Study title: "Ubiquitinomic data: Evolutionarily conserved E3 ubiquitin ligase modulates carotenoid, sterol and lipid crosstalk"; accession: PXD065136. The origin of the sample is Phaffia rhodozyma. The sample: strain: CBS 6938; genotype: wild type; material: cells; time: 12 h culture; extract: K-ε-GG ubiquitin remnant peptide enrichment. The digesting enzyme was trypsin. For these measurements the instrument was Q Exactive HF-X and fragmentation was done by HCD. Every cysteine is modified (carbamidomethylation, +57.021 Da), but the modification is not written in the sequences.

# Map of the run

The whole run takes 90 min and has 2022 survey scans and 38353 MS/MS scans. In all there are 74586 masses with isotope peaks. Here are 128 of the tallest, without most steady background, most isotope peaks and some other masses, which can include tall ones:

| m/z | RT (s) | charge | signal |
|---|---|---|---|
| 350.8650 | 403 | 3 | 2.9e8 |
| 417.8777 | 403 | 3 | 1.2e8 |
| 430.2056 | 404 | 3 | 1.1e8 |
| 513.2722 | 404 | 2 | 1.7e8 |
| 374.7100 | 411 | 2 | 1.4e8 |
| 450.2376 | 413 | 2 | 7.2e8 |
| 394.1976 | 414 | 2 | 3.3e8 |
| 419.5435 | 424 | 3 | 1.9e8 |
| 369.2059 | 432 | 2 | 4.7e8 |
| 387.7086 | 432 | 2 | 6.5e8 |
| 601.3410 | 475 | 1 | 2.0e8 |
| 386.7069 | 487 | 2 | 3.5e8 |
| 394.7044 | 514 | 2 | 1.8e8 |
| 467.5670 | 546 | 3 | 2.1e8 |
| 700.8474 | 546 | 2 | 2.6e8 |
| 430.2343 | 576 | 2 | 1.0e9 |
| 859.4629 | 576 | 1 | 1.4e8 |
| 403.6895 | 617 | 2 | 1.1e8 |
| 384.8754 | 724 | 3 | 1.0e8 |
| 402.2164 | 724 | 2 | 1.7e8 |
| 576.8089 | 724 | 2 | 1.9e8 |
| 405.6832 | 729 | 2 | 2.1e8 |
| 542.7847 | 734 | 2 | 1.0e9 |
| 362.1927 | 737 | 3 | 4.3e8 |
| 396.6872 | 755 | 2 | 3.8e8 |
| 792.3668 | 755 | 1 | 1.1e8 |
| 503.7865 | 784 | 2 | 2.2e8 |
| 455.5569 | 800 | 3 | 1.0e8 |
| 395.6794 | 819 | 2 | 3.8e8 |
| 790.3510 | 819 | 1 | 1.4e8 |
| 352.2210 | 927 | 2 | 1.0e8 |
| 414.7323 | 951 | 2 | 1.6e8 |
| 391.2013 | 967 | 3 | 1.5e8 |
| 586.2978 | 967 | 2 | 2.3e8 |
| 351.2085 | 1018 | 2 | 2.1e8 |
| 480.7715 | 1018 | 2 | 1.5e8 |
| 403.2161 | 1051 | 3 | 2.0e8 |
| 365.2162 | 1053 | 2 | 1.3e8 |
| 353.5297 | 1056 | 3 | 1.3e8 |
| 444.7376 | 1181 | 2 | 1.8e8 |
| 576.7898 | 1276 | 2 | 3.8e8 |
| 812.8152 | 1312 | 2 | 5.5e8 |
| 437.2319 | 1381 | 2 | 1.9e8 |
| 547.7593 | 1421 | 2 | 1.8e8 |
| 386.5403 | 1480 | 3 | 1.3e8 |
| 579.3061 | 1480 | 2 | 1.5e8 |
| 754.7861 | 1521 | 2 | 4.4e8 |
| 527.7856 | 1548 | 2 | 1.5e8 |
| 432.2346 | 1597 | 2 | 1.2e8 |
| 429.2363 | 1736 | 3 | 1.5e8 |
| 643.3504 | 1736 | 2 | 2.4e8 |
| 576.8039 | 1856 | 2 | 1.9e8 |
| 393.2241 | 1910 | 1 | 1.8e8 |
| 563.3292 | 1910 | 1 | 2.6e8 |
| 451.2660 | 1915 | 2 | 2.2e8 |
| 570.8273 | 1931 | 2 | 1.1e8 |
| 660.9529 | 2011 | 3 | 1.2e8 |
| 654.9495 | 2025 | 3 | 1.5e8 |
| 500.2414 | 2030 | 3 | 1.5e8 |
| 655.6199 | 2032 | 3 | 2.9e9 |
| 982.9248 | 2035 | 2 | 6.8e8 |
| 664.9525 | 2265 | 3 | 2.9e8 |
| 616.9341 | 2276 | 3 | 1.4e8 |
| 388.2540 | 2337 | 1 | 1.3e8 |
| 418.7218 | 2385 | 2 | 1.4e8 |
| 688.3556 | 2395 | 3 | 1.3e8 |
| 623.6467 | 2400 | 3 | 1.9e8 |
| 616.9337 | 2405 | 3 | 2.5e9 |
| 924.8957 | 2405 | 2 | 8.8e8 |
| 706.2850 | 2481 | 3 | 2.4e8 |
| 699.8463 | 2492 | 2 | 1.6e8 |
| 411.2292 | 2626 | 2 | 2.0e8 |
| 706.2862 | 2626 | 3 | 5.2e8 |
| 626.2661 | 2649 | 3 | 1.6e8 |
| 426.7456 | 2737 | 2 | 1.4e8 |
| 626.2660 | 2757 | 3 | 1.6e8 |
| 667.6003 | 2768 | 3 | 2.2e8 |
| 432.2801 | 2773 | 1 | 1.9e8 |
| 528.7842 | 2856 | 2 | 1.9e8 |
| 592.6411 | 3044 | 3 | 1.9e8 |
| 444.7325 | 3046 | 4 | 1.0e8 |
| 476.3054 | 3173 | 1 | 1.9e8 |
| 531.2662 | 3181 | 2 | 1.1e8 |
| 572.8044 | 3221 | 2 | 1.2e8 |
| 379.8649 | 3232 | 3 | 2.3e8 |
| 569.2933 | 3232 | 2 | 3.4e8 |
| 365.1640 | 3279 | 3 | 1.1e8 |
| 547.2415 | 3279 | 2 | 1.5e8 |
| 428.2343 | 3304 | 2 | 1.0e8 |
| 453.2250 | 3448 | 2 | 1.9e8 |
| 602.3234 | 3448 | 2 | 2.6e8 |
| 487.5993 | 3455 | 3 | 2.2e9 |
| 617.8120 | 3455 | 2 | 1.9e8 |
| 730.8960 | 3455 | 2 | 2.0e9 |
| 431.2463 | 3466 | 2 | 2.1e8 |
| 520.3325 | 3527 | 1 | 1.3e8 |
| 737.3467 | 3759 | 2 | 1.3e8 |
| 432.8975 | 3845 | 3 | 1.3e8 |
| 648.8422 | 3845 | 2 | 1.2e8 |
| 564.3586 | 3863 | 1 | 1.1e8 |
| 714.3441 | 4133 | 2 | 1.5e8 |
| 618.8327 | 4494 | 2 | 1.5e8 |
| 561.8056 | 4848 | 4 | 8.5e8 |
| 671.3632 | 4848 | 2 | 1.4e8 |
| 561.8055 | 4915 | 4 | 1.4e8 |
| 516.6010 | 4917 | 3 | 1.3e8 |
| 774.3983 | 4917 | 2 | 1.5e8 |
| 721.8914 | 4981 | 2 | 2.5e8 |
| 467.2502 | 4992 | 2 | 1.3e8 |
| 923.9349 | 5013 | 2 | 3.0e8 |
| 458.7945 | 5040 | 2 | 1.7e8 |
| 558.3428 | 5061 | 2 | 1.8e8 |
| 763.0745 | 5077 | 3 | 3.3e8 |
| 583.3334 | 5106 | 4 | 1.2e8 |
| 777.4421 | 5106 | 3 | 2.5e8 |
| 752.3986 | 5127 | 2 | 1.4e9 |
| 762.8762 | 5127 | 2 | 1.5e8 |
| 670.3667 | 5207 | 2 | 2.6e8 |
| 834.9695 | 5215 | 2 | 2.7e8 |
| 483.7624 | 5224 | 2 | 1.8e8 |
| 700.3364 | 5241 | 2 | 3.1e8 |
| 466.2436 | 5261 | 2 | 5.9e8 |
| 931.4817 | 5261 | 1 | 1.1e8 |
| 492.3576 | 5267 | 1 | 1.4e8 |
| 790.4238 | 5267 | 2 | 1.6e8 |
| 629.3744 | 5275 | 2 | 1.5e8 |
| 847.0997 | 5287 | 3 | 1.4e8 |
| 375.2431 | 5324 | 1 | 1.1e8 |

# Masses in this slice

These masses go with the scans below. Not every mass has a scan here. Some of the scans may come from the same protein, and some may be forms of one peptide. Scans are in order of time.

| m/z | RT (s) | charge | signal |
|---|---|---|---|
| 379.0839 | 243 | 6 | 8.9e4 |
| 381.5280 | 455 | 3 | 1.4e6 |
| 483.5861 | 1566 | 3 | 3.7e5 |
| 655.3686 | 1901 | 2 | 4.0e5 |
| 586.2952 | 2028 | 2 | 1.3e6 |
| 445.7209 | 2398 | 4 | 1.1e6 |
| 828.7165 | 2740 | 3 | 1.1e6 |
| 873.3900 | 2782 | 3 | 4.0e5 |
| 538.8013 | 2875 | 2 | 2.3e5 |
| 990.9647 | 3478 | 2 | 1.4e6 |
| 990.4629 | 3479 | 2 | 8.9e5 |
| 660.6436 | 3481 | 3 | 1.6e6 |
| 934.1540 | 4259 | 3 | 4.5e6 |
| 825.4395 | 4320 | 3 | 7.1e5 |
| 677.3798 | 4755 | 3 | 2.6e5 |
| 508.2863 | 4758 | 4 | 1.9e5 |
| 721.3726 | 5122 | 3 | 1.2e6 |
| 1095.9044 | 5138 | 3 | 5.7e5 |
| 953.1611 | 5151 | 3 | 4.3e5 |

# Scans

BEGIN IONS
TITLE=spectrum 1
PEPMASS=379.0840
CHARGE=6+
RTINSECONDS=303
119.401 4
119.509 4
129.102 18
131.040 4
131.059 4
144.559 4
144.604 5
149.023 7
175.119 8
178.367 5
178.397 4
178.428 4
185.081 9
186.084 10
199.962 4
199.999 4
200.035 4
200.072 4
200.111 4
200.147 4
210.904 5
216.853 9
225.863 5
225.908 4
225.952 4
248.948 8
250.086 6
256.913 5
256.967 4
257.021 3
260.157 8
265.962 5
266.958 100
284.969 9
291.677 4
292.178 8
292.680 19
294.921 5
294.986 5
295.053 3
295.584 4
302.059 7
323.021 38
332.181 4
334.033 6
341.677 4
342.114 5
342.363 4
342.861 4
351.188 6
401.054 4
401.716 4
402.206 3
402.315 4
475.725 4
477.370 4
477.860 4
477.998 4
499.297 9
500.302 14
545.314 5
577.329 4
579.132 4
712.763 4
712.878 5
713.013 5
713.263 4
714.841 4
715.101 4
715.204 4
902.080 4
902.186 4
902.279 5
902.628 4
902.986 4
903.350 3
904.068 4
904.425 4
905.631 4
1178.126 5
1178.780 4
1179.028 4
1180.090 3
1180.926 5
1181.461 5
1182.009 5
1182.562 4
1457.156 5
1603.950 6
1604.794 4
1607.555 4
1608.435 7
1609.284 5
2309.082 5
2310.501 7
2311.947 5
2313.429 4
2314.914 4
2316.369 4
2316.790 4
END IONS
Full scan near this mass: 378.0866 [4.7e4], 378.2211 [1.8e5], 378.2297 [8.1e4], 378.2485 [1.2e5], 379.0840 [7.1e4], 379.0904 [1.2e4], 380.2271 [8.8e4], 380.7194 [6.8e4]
Putative IDs: no reliable match

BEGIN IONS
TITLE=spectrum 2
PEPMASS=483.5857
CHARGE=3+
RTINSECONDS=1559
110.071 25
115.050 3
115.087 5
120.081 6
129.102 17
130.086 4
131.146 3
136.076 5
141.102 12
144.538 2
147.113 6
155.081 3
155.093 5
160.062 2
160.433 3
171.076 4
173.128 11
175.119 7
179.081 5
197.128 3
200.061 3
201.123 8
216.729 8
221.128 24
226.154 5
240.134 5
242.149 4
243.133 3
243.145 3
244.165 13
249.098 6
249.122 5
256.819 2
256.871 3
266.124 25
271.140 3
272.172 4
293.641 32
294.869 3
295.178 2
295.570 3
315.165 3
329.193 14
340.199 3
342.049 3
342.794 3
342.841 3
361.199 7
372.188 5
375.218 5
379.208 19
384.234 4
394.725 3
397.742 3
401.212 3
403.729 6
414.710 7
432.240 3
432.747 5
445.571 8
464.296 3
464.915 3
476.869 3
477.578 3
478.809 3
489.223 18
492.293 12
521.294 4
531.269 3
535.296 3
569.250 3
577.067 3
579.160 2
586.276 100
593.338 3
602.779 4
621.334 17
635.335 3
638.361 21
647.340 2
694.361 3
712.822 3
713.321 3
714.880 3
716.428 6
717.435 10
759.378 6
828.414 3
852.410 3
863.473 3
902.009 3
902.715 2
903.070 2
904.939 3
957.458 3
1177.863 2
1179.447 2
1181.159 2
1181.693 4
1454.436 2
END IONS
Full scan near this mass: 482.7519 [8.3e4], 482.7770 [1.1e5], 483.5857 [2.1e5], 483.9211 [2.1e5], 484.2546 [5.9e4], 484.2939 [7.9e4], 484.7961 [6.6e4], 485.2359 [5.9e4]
Putative IDs: {"HQILEK(gg)PCGPR": "99%"}
Protein: Two-component sensor molecule (A0A0F7SLG5, Phaffia rhodozyma)
Fragment assignments:
- y1, 175.119
- y2, 272.172
- y3, 329.193
- y4, 489.223
- y5, 586.276
- y5^2, 293.641
- y6, 828.414
- y6^2, 414.710
- y7, 957.458
- b2, 266.124
- b3, 379.208
- b4, 492.293
- b5, 621.334
- b6, 863.473
- b6^2, 432.240
- y5-NH3, 569.250
- y10-H2O^2, 647.340
- b2-NH3, 249.098
- b3-H2O, 361.199
- a4, 464.296
- a5, 593.338
- parent-H2O^3, 477.578
- GP internal, 155.081
- QI internal, 242.149
- LE internal, 243.133
- K(gg)P internal, 340.199
- EK(gg) internal, 372.188
- imm(H), 110.071

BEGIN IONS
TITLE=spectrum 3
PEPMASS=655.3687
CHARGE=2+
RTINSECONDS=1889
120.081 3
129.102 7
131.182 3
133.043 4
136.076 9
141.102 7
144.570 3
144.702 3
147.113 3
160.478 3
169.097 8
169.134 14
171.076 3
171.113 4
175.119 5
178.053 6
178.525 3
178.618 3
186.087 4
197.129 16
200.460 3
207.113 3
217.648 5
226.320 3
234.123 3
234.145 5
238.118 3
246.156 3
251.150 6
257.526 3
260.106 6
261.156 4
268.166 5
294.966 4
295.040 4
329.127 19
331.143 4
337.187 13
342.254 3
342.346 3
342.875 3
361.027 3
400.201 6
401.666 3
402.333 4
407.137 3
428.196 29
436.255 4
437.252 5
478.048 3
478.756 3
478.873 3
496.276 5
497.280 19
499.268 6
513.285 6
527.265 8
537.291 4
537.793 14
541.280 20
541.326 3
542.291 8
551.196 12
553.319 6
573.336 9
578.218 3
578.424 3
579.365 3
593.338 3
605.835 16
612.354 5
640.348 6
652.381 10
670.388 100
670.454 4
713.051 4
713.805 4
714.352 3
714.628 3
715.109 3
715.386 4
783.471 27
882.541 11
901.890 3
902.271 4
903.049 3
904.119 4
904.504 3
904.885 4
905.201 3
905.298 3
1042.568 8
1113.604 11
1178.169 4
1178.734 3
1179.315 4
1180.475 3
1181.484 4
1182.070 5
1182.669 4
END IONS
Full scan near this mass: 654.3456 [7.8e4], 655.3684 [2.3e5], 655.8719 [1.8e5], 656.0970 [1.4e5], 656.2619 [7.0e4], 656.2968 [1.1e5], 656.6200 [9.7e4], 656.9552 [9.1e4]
Putative IDs: {"VPACVLPPK(gg)SK": "99%"}
Protein: Two-component sensor molecule (A0A0F7SLG5, Phaffia rhodozyma)
Fragment assignments:
- y1, 147.113
- y2, 234.145
- y4, 573.336
- y5, 670.388
- y6, 783.471
- y7, 882.541
- y8, 1042.568
- y9, 1113.604
- y10^2, 605.835
- b2, 197.129
- b3, 268.166
- b4, 428.196
- b5, 527.265
- b6, 640.348
- y1-H2O, 129.102
- y5-H2O, 652.381
- a2, 169.134
- a4, 400.201
- a5, 499.268
- a6, 612.354
- PA-CO internal, 141.102
- PA internal, 169.097
- CV internal, 260.106
- PAC internal, 329.127
- ACV internal, 331.143
- PPK(gg) internal, 437.252
- PACVL internal, 541.280
- imm(C(cam)), 133.043

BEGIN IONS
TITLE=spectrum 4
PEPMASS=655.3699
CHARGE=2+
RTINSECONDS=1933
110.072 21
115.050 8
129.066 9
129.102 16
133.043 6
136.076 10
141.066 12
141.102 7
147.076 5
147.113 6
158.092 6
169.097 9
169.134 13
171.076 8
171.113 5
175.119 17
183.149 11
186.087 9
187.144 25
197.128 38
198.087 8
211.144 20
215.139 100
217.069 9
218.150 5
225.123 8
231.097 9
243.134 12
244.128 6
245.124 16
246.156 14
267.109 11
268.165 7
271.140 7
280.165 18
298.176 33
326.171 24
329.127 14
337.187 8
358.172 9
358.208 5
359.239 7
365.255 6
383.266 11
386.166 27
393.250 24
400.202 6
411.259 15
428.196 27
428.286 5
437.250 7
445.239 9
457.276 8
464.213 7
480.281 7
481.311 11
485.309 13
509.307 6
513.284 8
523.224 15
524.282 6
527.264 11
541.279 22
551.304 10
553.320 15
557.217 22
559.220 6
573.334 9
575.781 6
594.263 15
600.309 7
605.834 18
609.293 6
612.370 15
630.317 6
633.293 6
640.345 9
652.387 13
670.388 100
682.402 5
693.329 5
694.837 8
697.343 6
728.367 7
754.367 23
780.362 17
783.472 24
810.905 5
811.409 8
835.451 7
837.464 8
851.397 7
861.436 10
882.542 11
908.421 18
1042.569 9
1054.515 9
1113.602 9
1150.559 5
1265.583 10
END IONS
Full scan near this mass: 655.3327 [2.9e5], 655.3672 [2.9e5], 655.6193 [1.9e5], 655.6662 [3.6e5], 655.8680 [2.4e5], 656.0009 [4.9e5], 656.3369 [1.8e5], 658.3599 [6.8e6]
Same precursor as scan 3. The peaks in common include that scan's y1, y4, y5, y6, y7, y8, y9 and y10^2.
Putative IDs: {"VPACVLPPK(gg)SK": "99%"}
Protein: Two-component sensor molecule (A0A0F7SLG5, Phaffia rhodozyma)
Fragment assignments:
- y1, 147.113
- y4, 573.334
- y5, 670.388
- y6, 783.472
- y7, 882.542
- y8, 1042.569
- y9, 1113.602
- y10^2, 605.834
- b2, 197.128
- b3, 268.165
- b4, 428.196
- b5, 527.264
- b6, 640.345
- y1-H2O, 129.102
- a2, 169.134
- a4, 400.202
- PAC internal, 329.127
- PPK(gg) internal, 437.250
- PPK(gg)S internal, 524.282
- PACVL internal, 541.279
- imm(C(cam)), 133.043
Another precursor seems to contribute: GGAGSGGGSCYGCGQVGHLAR/3 at m/z 655.62, with b2 115.050, y1 175.119, b3 186.087, y2 246.156, y3 359.239, y5 553.320, y6 652.387, y8 837.464, y10 1054.515

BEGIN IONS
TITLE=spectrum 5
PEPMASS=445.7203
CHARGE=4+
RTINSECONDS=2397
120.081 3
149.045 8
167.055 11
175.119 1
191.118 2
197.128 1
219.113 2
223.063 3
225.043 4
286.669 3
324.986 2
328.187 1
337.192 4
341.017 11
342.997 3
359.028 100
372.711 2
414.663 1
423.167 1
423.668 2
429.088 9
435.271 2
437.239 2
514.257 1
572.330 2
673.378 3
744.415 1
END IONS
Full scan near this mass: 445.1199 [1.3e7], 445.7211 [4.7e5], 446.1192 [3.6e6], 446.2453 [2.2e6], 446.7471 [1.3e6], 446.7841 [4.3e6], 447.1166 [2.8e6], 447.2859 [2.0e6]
Putative IDs: {"ELEHCLLEK(gg)HMAR": "60%", "something unlisted": "40%"}
Protein: Two-component sensor molecule (A0A0F7SLG5, Phaffia rhodozyma), if the peptide is right
Fragment assignments:
- y1, 175.119
- y4, 514.257
Another precursor seems to contribute: FATHFIR/2 at m/z 446.25, with b2 219.113, y3 435.271, y4 572.330, y5 673.378, y6 744.415

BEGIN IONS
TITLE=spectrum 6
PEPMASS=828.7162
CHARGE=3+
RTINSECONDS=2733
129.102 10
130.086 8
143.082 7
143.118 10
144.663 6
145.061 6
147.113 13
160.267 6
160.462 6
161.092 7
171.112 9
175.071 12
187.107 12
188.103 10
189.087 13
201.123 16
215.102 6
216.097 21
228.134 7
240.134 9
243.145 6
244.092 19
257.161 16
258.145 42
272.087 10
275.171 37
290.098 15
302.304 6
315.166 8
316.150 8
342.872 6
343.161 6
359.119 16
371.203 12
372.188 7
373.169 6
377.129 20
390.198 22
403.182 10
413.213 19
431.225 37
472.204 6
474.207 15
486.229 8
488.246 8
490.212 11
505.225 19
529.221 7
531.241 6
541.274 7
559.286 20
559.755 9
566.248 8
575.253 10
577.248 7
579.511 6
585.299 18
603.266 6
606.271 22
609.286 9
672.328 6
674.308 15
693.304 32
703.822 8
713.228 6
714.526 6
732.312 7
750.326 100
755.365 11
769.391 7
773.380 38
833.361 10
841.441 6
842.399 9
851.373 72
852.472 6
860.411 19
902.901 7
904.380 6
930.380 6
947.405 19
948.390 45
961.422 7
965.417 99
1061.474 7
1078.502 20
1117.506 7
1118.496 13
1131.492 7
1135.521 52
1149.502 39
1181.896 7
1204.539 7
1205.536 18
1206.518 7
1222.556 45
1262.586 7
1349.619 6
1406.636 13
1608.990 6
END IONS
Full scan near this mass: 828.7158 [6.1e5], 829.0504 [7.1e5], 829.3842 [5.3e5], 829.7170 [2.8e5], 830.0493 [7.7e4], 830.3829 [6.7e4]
Putative IDs: {"STK(gg)GADVSSSDLSGLNTGSTDDQK": "99%"}
Protein: Two-component sensor molecule (A0A0F7SLG5, Phaffia rhodozyma)
Fragment assignments:
- y1, 147.113
- y2, 275.171
- y3, 390.198
- y4, 505.225
- y5, 606.271
- y6, 693.304
- y7, 750.326
- y8, 851.373
- y9, 965.417
- y10, 1078.502
- y11, 1135.521
- y12, 1222.556
- b2, 189.087
- b3, 431.225
- b4, 488.246
- b5, 559.286
- b6, 674.308
- b7, 773.380
- b8, 860.411
- b11, 1149.502
- b11^2, 575.253
- b12, 1262.586
- b13, 1349.619
- b14, 1406.636
- b14^2, 703.822
- y1-H2O, 129.102
- y1-NH3, 130.086
- y2-H2O, 257.161
- y2-NH3, 258.145
- y3-H2O, 372.188
- y3-NH3, 373.169
- y7-H2O, 732.312
- y8-H2O, 833.361
- y9-H2O, 947.405
- y9-NH3, 948.390
- y9-H2O^2, 474.207
- y10-NH3, 1061.474
- y10-NH3^2, 531.241
- y11-H2O, 1117.506
- y11-NH3, 1118.496
- y11-NH3^2, 559.755
- y12-H2O, 1204.539
- y12-NH3, 1205.536
- y12-NH3^2, 603.266
- b3-H2O, 413.213
- b5-H2O, 541.274
- b7-H2O, 755.365
- b8-H2O, 842.399
- b11-H2O, 1131.492
- b11-H2O^2, 566.248
- a2, 161.092
- GL-CO internal, 143.118
- SG internal, 145.061
- GL internal, 171.112
- SS internal, 175.071
- VS internal, 187.107
- NT-CO internal, 188.103
- LS internal, 201.123
- DV internal, 215.102
- NT internal, 216.097
- LN internal, 228.134
- DQ internal, 244.092
- SSD-H2O internal, 272.087
- SSD internal, 290.098
- SDL internal, 316.150
- GADV internal, 343.161
- DDQ internal, 359.119
- K(gg)GA internal, 371.203
- SSSD internal, 377.129
- SSDL internal, 403.182
- K(gg)GAD internal, 486.229

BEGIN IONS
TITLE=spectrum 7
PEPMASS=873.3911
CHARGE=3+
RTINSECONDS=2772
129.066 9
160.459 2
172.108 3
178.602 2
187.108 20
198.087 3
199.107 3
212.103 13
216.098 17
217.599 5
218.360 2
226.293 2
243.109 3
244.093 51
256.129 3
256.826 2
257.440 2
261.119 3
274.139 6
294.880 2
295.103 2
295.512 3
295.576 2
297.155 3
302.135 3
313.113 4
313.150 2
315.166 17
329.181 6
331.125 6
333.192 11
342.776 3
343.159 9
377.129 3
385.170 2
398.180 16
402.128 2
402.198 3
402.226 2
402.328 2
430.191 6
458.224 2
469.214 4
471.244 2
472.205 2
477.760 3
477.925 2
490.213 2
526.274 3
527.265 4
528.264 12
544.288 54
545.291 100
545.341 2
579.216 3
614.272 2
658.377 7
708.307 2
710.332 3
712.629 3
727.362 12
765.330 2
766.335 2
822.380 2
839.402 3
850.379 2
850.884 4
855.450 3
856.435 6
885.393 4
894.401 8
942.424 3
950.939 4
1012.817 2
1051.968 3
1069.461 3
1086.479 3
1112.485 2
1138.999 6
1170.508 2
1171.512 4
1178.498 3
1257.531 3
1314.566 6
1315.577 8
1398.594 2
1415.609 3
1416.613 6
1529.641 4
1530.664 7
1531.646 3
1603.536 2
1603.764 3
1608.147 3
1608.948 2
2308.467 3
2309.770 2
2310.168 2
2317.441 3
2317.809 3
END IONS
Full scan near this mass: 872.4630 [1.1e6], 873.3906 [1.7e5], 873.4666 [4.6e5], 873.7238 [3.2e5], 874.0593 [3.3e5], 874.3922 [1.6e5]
Putative IDs: {"GADVSSSDLSGLNTGSTDDQK(gg)AHQN": "99%"}
Protein: Two-component sensor molecule (A0A0F7SLG5, Phaffia rhodozyma)
Fragment assignments:
- y2, 261.119
- y3, 398.180
- y4, 469.214
- y6, 839.402
- y8, 1069.461
- y9, 1170.508
- y10, 1257.531
- y11, 1314.566
- y12, 1415.609
- y12^2, 708.307
- y13, 1529.641
- y13^2, 765.330
- y15^2, 850.379
- b2, 129.066
- b3, 244.093
- b4, 343.159
- b5, 430.191
- y2-H2O, 243.109
- y6-NH3, 822.380
- y12-NH3, 1398.594
- y16-NH3^2, 885.393
- y20-NH3^2, 1086.479
- a3, 216.098
- a4, 315.166
- a5, 402.198
- VSS-H2O internal, 256.129
- VSS internal, 274.139
- DVS internal, 302.135
- LNT internal, 329.181
- SSSD internal, 377.129
- y15^2+i, 850.884
- y11+i, 1315.577

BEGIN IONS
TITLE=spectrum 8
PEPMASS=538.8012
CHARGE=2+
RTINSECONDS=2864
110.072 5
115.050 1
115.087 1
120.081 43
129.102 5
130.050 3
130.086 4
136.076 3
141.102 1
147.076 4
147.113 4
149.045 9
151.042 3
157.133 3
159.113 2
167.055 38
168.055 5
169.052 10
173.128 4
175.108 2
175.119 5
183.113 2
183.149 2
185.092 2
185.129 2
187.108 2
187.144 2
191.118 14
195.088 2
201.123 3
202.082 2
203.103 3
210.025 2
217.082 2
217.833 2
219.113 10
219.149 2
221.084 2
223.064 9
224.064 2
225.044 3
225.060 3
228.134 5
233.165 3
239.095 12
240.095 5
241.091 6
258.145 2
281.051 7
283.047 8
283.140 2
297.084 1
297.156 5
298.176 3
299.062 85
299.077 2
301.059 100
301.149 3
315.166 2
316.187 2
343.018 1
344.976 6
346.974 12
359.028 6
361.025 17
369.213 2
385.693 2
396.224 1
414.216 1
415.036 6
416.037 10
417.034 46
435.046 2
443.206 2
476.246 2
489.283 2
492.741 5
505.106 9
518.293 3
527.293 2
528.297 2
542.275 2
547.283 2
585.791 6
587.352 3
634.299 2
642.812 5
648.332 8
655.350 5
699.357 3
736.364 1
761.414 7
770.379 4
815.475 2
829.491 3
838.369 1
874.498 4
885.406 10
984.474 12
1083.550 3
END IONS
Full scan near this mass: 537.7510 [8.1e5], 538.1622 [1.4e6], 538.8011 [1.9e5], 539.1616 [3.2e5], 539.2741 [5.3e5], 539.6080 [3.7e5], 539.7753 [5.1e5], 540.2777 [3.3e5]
Putative IDs: {"TTILTASVDR": "90%"}
Protein: Two-component sensor molecule (A0A0F7SLG5, Phaffia rhodozyma)
Fragment assignments:
- y1, 175.119
- y4, 476.246
- y5, 547.283
- y6, 648.332
- y7, 761.414
- y8, 874.498
- b2, 203.103
- b3, 316.187
- b2-H2O, 185.092
- b3-H2O, 298.176
- a2, 175.108

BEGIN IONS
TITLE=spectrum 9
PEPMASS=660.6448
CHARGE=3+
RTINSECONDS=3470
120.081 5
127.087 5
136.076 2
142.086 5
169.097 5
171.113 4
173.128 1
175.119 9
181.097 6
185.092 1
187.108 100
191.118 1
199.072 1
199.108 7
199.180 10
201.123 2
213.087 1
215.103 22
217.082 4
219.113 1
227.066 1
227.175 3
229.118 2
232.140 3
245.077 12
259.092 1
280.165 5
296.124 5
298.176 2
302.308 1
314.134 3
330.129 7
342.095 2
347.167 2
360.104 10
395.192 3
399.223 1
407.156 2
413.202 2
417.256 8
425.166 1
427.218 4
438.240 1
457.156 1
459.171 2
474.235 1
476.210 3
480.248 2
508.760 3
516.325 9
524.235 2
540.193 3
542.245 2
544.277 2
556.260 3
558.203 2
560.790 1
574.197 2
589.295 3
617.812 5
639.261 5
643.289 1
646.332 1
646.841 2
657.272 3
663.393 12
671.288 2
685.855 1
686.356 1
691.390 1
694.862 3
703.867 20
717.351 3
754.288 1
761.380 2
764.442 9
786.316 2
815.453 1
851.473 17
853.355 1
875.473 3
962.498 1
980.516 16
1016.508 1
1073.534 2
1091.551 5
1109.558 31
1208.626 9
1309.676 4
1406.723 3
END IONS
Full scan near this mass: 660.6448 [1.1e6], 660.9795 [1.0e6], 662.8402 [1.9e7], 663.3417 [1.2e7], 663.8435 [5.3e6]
Putative IDs: {"DVDEDPTVEESTFVK(gg)R": "99%"}
Protein: Two-component sensor molecule (A0A0F7SLG5, Phaffia rhodozyma)
Fragment assignments:
- y1, 175.119
- y2, 417.256
- y3, 516.325
- y4, 663.393
- y5, 764.442
- y6, 851.473
- y7, 980.516
- y8, 1109.558
- y9, 1208.626
- y10, 1309.676
- y11, 1406.723
- y11^2, 703.867
- y12^2, 761.380
- b2, 215.103
- b3, 330.129
- b4, 459.171
- b5, 574.197
- y7-H2O, 962.498
- y8-H2O, 1091.551
- y10-H2O^2, 646.332
- y11-H2O^2, 694.862
- b7-H2O, 754.288
- b8-H2O, 853.355
- a2, 187.108
- PT-CO internal, 171.113
- TV-CO internal, 173.128
- PT-H2O internal, 181.097
- DP-CO internal, 185.092
- ES-H2O internal, 199.072
- PT internal, 199.108
- TV internal, 201.123
- DP internal, 213.087
- ES internal, 217.082
- DE-H2O internal, 227.066
- VE internal, 229.118
- DE internal, 245.077
- EE internal, 259.092
- PTV-H2O internal, 280.165
- DPT-H2O internal, 296.124
- PTV internal, 298.176
- DPT internal, 314.134
- DED-H2O internal, 342.095
- DED internal, 360.104
- DPTV internal, 413.202
- PTVE internal, 427.218
- DEDP internal, 457.156
- PTVEE internal, 556.260
- PTVEES internal, 643.289
- imm(F), 120.081

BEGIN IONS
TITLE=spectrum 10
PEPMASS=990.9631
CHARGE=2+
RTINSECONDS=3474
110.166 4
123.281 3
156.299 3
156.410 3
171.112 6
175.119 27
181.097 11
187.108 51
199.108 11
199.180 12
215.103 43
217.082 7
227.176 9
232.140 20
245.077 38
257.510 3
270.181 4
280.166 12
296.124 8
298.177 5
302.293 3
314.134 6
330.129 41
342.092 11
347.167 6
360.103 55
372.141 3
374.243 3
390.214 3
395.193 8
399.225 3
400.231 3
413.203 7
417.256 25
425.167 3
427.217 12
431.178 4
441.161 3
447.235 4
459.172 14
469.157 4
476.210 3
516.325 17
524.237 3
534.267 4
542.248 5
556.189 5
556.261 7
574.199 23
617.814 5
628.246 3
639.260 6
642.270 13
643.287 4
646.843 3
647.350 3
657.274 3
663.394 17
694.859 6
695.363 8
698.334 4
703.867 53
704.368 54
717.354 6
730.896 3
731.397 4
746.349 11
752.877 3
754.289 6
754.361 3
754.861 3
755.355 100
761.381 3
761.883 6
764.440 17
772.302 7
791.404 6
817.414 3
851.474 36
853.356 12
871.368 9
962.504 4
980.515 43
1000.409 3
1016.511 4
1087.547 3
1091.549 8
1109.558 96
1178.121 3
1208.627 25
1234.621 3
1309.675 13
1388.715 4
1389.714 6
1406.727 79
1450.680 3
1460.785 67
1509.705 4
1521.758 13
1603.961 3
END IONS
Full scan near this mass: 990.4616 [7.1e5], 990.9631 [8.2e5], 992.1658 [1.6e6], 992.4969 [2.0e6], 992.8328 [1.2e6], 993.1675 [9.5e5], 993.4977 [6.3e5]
Putative IDs: {"DVDEDPTVEESTFVK(gg)R isolated at M+1": "99%"}
Protein: Two-component sensor molecule (A0A0F7SLG5, Phaffia rhodozyma)
Fragment assignments:
- y1, 175.119
- y2, 417.256
- y3, 516.325
- y4, 663.394
- y5, 764.440
- y6, 851.474
- y7, 980.515
- y8, 1109.558
- y9, 1208.627
- y10, 1309.675
- y11, 1406.727
- y11^2, 703.867
- y12, 1521.758
- y12^2, 761.381
- b2, 215.103
- b3, 330.129
- b4, 459.172
- b5, 574.199
- b7, 772.302
- b8, 871.368
- b9, 1000.409
- y2-NH3, 400.231
- y7-H2O, 962.504
- y8-H2O, 1091.549
- y11-H2O, 1388.715
- y11-H2O^2, 694.859
- b4-H2O, 441.161
- b5-H2O, 556.189
- b7-H2O, 754.289
- b8-H2O, 853.356
- a2, 187.108
- a4, 431.178
- PT-CO internal, 171.112
- PT-H2O internal, 181.097
- PT internal, 199.108
- ES internal, 217.082
- DE internal, 245.077
- PTV-H2O internal, 280.166
- DPT-H2O internal, 296.124
- PTV internal, 298.177
- DPT internal, 314.134
- DED-H2O internal, 342.092
- DED internal, 360.103
- DPTV internal, 413.203
- PTVE internal, 427.217
- PTVEE internal, 556.261
- y11-H2O^2+i, 695.363
- y11^2+i, 704.368
- y12^2+i, 761.883
- y11-H2O+i, 1389.714

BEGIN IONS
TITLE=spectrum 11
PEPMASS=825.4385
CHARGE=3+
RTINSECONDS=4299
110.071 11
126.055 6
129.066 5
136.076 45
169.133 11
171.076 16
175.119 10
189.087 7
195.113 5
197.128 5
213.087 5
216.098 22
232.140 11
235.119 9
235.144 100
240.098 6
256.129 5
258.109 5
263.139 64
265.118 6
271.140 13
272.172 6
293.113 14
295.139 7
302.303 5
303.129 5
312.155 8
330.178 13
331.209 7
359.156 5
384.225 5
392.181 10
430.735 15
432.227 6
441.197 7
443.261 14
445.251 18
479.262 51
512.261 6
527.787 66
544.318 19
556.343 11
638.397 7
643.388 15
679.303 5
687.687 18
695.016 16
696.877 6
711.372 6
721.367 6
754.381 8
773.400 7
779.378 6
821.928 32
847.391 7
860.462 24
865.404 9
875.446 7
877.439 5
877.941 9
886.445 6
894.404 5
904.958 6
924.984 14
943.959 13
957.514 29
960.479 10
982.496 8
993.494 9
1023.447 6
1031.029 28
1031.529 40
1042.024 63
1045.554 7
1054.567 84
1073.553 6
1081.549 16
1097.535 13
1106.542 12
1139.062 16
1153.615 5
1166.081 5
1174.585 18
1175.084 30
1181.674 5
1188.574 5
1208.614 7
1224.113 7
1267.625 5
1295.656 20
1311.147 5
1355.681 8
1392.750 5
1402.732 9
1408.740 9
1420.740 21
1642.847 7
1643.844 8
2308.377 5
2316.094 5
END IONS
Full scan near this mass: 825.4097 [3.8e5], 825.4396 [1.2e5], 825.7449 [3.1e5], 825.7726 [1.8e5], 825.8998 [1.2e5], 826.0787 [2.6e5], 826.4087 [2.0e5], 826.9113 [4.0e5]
Putative IDs: {"SK(gg)LLPTVHEDSVPPPYSLQPR": "99%"}
Protein: Two-component sensor molecule (A0A0F7SLG5, Phaffia rhodozyma)
Fragment assignments:
- y1, 175.119
- y2, 272.172
- y7, 860.462
- y7^2, 430.735
- y8, 957.514
- y8^2, 479.262
- y9, 1054.567
- y9^2, 527.787
- b2, 330.178
- b3, 443.261
- b4, 556.343
- b12, 1420.740
- b12-H2O, 1402.732
- a12, 1392.750
- PTVHED internal, 679.303
- imm(H), 110.071
- imm(Y), 136.076

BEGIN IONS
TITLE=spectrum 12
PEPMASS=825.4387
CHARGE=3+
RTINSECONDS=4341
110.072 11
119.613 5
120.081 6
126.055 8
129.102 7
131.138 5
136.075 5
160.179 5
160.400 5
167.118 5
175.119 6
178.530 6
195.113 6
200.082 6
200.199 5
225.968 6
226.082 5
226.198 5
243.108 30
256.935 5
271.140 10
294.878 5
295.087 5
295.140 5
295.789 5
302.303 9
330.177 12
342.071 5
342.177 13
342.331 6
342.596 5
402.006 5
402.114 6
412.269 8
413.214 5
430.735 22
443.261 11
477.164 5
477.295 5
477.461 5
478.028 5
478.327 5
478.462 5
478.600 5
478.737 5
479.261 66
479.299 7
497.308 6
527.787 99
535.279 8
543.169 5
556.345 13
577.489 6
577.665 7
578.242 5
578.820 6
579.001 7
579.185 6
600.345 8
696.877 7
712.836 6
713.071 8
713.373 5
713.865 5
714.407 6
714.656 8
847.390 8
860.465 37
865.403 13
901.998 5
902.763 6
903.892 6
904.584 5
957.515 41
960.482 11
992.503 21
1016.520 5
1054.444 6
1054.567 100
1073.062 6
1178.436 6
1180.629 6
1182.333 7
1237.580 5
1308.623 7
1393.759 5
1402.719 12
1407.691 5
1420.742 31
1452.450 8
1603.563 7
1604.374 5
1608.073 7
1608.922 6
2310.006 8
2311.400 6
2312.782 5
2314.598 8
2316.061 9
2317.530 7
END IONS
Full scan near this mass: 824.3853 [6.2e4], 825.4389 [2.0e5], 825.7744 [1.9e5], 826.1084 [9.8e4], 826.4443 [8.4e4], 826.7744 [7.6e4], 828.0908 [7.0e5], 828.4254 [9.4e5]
Same precursor as scan 11. Recurring here: scan 11's b12, y1, y7, y7^2, y8, y8^2, y9 and y9^2.
Putative IDs: {"SK(gg)LLPTVHEDSVPPPYSLQPR": "90%"}
Protein: Two-component sensor molecule (A0A0F7SLG5, Phaffia rhodozyma)
Fragment assignments:
- y1, 175.119
- y5, 600.345
- y7, 860.465
- y7^2, 430.735
- y8, 957.515
- y8^2, 479.261
- y9, 1054.567
- y9^2, 527.787
- y18^2, 1016.520
- y19^2, 1073.062
- b2, 330.177
- b3, 443.261
- b4, 556.345
- b12, 1420.742
- b12-H2O, 1402.719
- PP-CO internal, 167.118
- PP internal, 195.113
- imm(H), 110.072
- imm(Y), 136.075

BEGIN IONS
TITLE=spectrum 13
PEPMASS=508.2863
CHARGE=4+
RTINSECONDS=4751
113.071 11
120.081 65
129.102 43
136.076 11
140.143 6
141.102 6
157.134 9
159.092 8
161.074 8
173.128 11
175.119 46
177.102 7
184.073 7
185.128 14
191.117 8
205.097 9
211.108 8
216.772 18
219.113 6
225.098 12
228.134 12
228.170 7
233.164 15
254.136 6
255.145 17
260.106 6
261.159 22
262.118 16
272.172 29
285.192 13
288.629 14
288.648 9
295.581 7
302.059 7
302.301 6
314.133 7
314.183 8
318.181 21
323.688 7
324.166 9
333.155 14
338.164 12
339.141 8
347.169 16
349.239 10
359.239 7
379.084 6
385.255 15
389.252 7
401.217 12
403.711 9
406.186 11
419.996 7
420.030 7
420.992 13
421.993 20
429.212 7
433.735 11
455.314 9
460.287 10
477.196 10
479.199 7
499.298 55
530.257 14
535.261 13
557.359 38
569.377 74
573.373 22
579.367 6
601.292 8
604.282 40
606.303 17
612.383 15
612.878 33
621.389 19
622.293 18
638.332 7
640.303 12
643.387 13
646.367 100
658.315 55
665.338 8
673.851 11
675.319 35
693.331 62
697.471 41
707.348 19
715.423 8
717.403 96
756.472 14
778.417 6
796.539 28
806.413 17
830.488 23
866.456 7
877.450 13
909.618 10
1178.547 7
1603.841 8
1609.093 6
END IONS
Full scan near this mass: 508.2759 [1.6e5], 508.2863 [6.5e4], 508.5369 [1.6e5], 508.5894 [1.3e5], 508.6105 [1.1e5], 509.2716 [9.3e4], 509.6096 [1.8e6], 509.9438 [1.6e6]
Putative IDs: {"K(gg)ASEAGMQGFLVKPIALR": "99%"}
Protein: Two-component sensor molecule (A0A0F7SLG5, Phaffia rhodozyma)
Fragment assignments:
- y1, 175.119
- y3, 359.239
- y5, 569.377
- y5^2, 285.192
- y6, 697.471
- y6^2, 349.239
- y6^3, 233.164
- y7, 796.539
- y8, 909.618
- y8^2, 455.314
- y10^2, 557.359
- y11^2, 621.389
- y13^2, 715.423
- b2, 314.183
- b3, 401.217
- b4, 530.257
- b5, 601.292
- b6, 658.315
- y11-NH3^2, 612.878
- b6-H2O, 640.303
- AGM internal, 260.106
- GFL internal, 318.181
- QGF internal, 333.155
- imm(F), 120.081
Another precursor seems to contribute: SHGGPVSALAFNIPR/3 at m/z 508.28, with b2 225.098, y2 272.172, b4 339.141, y3 385.255, y4 499.298, b6 535.261, b7 622.293, y5 646.367, b8 693.331, y6 717.403, b9 806.413, y7 830.488, b10 877.450

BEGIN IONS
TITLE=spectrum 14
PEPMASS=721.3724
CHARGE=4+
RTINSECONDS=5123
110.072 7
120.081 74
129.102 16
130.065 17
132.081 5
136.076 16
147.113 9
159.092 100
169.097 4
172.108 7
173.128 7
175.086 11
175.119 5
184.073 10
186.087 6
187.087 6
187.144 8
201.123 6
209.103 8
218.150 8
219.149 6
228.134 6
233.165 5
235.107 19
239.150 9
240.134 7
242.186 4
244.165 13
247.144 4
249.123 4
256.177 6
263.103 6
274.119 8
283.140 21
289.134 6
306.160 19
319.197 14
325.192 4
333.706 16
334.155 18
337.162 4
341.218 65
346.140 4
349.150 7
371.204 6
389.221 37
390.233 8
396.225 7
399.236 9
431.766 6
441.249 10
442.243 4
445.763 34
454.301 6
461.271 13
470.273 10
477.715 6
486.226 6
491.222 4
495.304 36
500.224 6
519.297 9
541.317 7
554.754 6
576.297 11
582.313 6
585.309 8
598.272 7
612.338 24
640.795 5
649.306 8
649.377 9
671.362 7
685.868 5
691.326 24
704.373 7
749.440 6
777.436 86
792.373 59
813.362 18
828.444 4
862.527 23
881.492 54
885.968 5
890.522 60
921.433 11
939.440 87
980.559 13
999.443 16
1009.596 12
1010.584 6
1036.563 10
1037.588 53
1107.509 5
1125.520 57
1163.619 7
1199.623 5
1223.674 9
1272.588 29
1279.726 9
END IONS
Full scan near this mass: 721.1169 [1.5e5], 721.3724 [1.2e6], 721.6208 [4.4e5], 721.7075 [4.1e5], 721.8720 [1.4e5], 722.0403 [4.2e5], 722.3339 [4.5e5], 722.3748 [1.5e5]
Putative IDs: {"AHQNFTNWLNAYAAGK(gg)VPACVLPPK isolated at M+1": "99%"}
Protein: Two-component sensor molecule (A0A0F7SLG5, Phaffia rhodozyma)
Fragment assignments:
- y1, 147.113
- y2, 244.165
- y3, 341.218
- y4, 454.301
- y8, 881.492
- y8^2, 441.249
- y9, 980.559
- y11, 1279.726
- y15^2, 828.444
- b2, 209.103
- b3, 337.162
- b5, 598.272
- b7, 813.362
- b8, 999.443
- b8^2, 500.224
- b11^2, 649.306
- y1-H2O, 129.102
- b8-H2O^2, 491.222
- b11-NH3^2, 640.795
- NAY internal, 349.150
- AGK(gg) internal, 371.204
- GK(gg)V internal, 399.236
- AAGK(gg) internal, 442.243
- AGK(gg)V internal, 470.273
- imm(H), 110.072
- imm(F), 120.081
- imm(Y), 136.076
- imm(W), 159.092

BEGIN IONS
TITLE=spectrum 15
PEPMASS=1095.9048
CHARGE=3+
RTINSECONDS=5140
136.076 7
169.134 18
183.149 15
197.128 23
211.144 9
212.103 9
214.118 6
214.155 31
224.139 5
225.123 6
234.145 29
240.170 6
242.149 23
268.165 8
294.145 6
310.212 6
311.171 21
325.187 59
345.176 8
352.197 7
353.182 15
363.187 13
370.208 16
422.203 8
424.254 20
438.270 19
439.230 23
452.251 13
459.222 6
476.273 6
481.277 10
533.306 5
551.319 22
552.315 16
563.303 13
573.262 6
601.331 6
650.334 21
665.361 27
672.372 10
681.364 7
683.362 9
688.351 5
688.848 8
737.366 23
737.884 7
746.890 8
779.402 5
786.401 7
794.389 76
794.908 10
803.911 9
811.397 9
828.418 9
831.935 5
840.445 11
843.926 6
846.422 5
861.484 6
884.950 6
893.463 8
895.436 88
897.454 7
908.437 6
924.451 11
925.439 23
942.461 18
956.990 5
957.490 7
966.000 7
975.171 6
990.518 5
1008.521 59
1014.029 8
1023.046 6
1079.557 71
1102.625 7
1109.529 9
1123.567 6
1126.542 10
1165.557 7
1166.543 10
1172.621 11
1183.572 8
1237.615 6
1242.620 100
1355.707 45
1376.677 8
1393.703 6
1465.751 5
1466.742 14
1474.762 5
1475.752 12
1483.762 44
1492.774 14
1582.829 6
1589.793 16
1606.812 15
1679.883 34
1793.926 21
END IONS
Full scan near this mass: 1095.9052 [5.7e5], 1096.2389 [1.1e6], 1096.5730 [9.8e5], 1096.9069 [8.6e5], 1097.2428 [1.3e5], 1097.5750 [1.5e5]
Putative IDs: {"QLQSK(gg)ENPSGPIVNPVQIYALTGSSSLESK": "99%"}
Protein: Two-component sensor molecule (A0A0F7SLG5, Phaffia rhodozyma)
Fragment assignments:
- y2, 234.145
- y3, 363.187
- y4, 476.273
- y5, 563.303
- y6, 650.334
- y7, 737.366
- y8, 794.389
- y9, 895.436
- y10, 1008.521
- y11, 1079.557
- y12, 1242.620
- y13, 1355.707
- y14, 1483.762
- y15, 1582.829
- y16, 1679.883
- y16^2, 840.445
- y17, 1793.926
- y23^2, 1172.621
- b2, 242.149
- b3, 370.208
- b6, 828.418
- b7, 942.461
- b9, 1126.542
- b10, 1183.572
- b12, 1393.703
- b13, 1492.774
- b13^2, 746.890
- b14, 1606.812
- b14^2, 803.911
- b17^2, 966.000
- y3-H2O, 345.176
- y10-H2O, 990.518
- y14-H2O, 1465.751
- y14-NH3, 1466.742
- y16-NH3^2, 831.935
- b2-H2O, 224.139
- b2-NH3, 225.123
- b3-H2O, 352.197
- b3-NH3, 353.182
- b4-H2O, 439.230
- b5-H2O, 681.364
- b6-NH3, 811.397
- b7-H2O, 924.451
- b7-NH3, 925.439
- b9-NH3, 1109.529
- b10-H2O, 1165.557
- b10-NH3, 1166.543
- b12-NH3, 1376.677
- b12-H2O^2, 688.351
- b12-NH3^2, 688.848
- b13-H2O, 1474.762
- b13-NH3, 1475.752
- b13-H2O^2, 737.884
- b14-NH3, 1589.793
- b14-H2O^2, 794.908
- b15-NH3^2, 843.926
- b16-NH3^2, 893.463
- b17-H2O^2, 956.990
- b17-NH3^2, 957.490
- b18-NH3^2, 1014.029
- a2, 214.155
- PV-CO internal, 169.134
- PI-CO internal, 183.149
- PV internal, 197.128
- PI internal, 211.144
- NP internal, 212.103
- VN internal, 214.118
- GPI internal, 268.165
- PIV internal, 310.212
- VNP internal, 311.171
- PVQ internal, 325.187
- PIVN internal, 424.254
- PVQI internal, 438.270
- PSGPI internal, 452.251
- SK(gg)E internal, 459.222
- PSGPIV internal, 551.319
- SK(gg)EN internal, 573.262
- PVQIY internal, 601.331
- PVQIYA internal, 672.372
- imm(Y), 136.076

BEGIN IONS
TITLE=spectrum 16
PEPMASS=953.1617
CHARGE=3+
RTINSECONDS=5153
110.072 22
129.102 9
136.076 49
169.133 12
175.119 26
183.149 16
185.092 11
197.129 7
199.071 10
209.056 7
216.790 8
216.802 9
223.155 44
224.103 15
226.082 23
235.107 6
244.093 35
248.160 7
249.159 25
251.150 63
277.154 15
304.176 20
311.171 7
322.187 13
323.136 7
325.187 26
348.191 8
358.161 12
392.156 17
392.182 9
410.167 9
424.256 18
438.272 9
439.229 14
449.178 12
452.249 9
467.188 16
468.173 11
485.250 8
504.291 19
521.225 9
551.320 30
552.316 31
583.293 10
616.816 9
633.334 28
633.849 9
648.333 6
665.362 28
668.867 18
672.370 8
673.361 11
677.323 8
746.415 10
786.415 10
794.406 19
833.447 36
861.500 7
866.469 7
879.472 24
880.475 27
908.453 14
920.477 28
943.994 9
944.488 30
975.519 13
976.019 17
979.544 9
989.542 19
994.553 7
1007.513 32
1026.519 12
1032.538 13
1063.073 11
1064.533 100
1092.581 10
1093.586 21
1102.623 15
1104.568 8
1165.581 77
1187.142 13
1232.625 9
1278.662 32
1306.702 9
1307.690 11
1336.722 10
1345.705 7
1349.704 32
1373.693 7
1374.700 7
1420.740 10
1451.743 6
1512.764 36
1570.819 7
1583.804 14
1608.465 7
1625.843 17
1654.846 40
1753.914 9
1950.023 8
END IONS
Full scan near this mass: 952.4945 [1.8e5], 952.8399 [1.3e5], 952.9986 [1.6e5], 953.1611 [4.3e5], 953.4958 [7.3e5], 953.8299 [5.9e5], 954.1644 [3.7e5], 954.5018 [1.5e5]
Putative IDs: {"ENPSGPIVNPVQIYALTGSSSLESK(gg)R": "99%"}
Protein: Two-component sensor molecule (A0A0F7SLG5, Phaffia rhodozyma)
Fragment assignments:
- y1, 175.119
- y3, 504.291
- y4, 633.334
- y5, 746.415
- y6, 833.447
- y7, 920.477
- y8, 1007.513
- y9, 1064.533
- y10, 1165.581
- y10^2, 583.293
- y11, 1278.662
- y12, 1349.704
- y13, 1512.764
- y14, 1625.843
- y15, 1753.914
- y17, 1950.023
- y17^2, 975.519
- y18^2, 1032.538
- y21^2, 1187.142
- y24^2, 1307.690
- b2, 244.093
- b8, 794.406
- b9, 908.453
- b11, 1104.568
- b12, 1232.625
- b13, 1345.705
- b2-H2O, 226.082
- b3-H2O, 323.136
- b4-H2O, 410.167
- b5-H2O, 467.188
- b5-NH3, 468.173
- b7-H2O, 677.323
- PV-CO internal, 169.133
- PS internal, 185.092
- PV internal, 197.129
- YA internal, 235.107
- IY-CO internal, 249.159
- IY internal, 277.154
- VNP internal, 311.171
- PVQ internal, 325.187
- IYA internal, 348.191
- PIVN internal, 424.256
- PVQI internal, 438.272
- NPVQ internal, 439.229
- PSGPI internal, 452.249
- PSGPIV internal, 551.320
- PVQIYA internal, 672.370
- imm(Y), 136.076
- y17^2+i, 976.019

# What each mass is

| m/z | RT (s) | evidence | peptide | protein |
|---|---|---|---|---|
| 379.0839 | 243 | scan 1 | unknown | - |
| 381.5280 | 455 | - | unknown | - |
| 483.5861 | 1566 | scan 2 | HQILEK(gg)PCGPR | Two-component sensor molecule (A0A0F7SLG5) |
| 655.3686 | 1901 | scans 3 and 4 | VPACVLPPK(gg)SK | Two-component sensor molecule (A0A0F7SLG5) |
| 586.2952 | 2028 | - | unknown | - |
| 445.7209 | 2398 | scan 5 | ELEHCLLEK(gg)HMAR (uncertain) | Two-component sensor molecule (A0A0F7SLG5), if the peptide is right |
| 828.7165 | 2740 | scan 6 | STK(gg)GADVSSSDLSGLNTGSTDDQK | Two-component sensor molecule (A0A0F7SLG5) |
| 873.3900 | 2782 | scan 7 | GADVSSSDLSGLNTGSTDDQK(gg)AHQN | Two-component sensor molecule (A0A0F7SLG5) |
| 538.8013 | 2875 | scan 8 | TTILTASVDR | Two-component sensor molecule (A0A0F7SLG5) |
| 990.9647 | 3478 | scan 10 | DVDEDPTVEESTFVK(gg)R isolated at M+1 | Two-component sensor molecule (A0A0F7SLG5) |
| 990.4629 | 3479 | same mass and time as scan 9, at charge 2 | DVDEDPTVEESTFVK(gg)R | Two-component sensor molecule (A0A0F7SLG5) |
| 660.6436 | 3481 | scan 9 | DVDEDPTVEESTFVK(gg)R | Two-component sensor molecule (A0A0F7SLG5) |
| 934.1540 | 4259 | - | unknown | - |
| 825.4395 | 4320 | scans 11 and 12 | SK(gg)LLPTVHEDSVPPPYSLQPR | Two-component sensor molecule (A0A0F7SLG5) |
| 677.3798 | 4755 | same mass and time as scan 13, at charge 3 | K(gg)ASEAGMQGFLVKPIALR | Two-component sensor molecule (A0A0F7SLG5) |
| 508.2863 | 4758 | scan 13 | K(gg)ASEAGMQGFLVKPIALR | Two-component sensor molecule (A0A0F7SLG5) |
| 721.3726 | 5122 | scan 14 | AHQNFTNWLNAYAAGK(gg)VPACVLPPK isolated at M+1 | Two-component sensor molecule (A0A0F7SLG5) |
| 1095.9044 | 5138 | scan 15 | QLQSK(gg)ENPSGPIVNPVQIYALTGSSSLESK | Two-component sensor molecule (A0A0F7SLG5) |
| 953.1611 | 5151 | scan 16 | ENPSGPIVNPVQIYALTGSSSLESK(gg)R | Two-component sensor molecule (A0A0F7SLG5) |

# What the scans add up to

- Scans 2, 3, 4, 6, 7, 8, 9, 10, 11, 12, 13, 14, 15 and 16: 11 peptides of Two-component sensor molecule (A0A0F7SLG5, Phaffia rhodozyma). These scans cover residues 115-200, 383-392, 949-959 and 1071-1119 of its 1132 residues. Scan 5 may belong here too.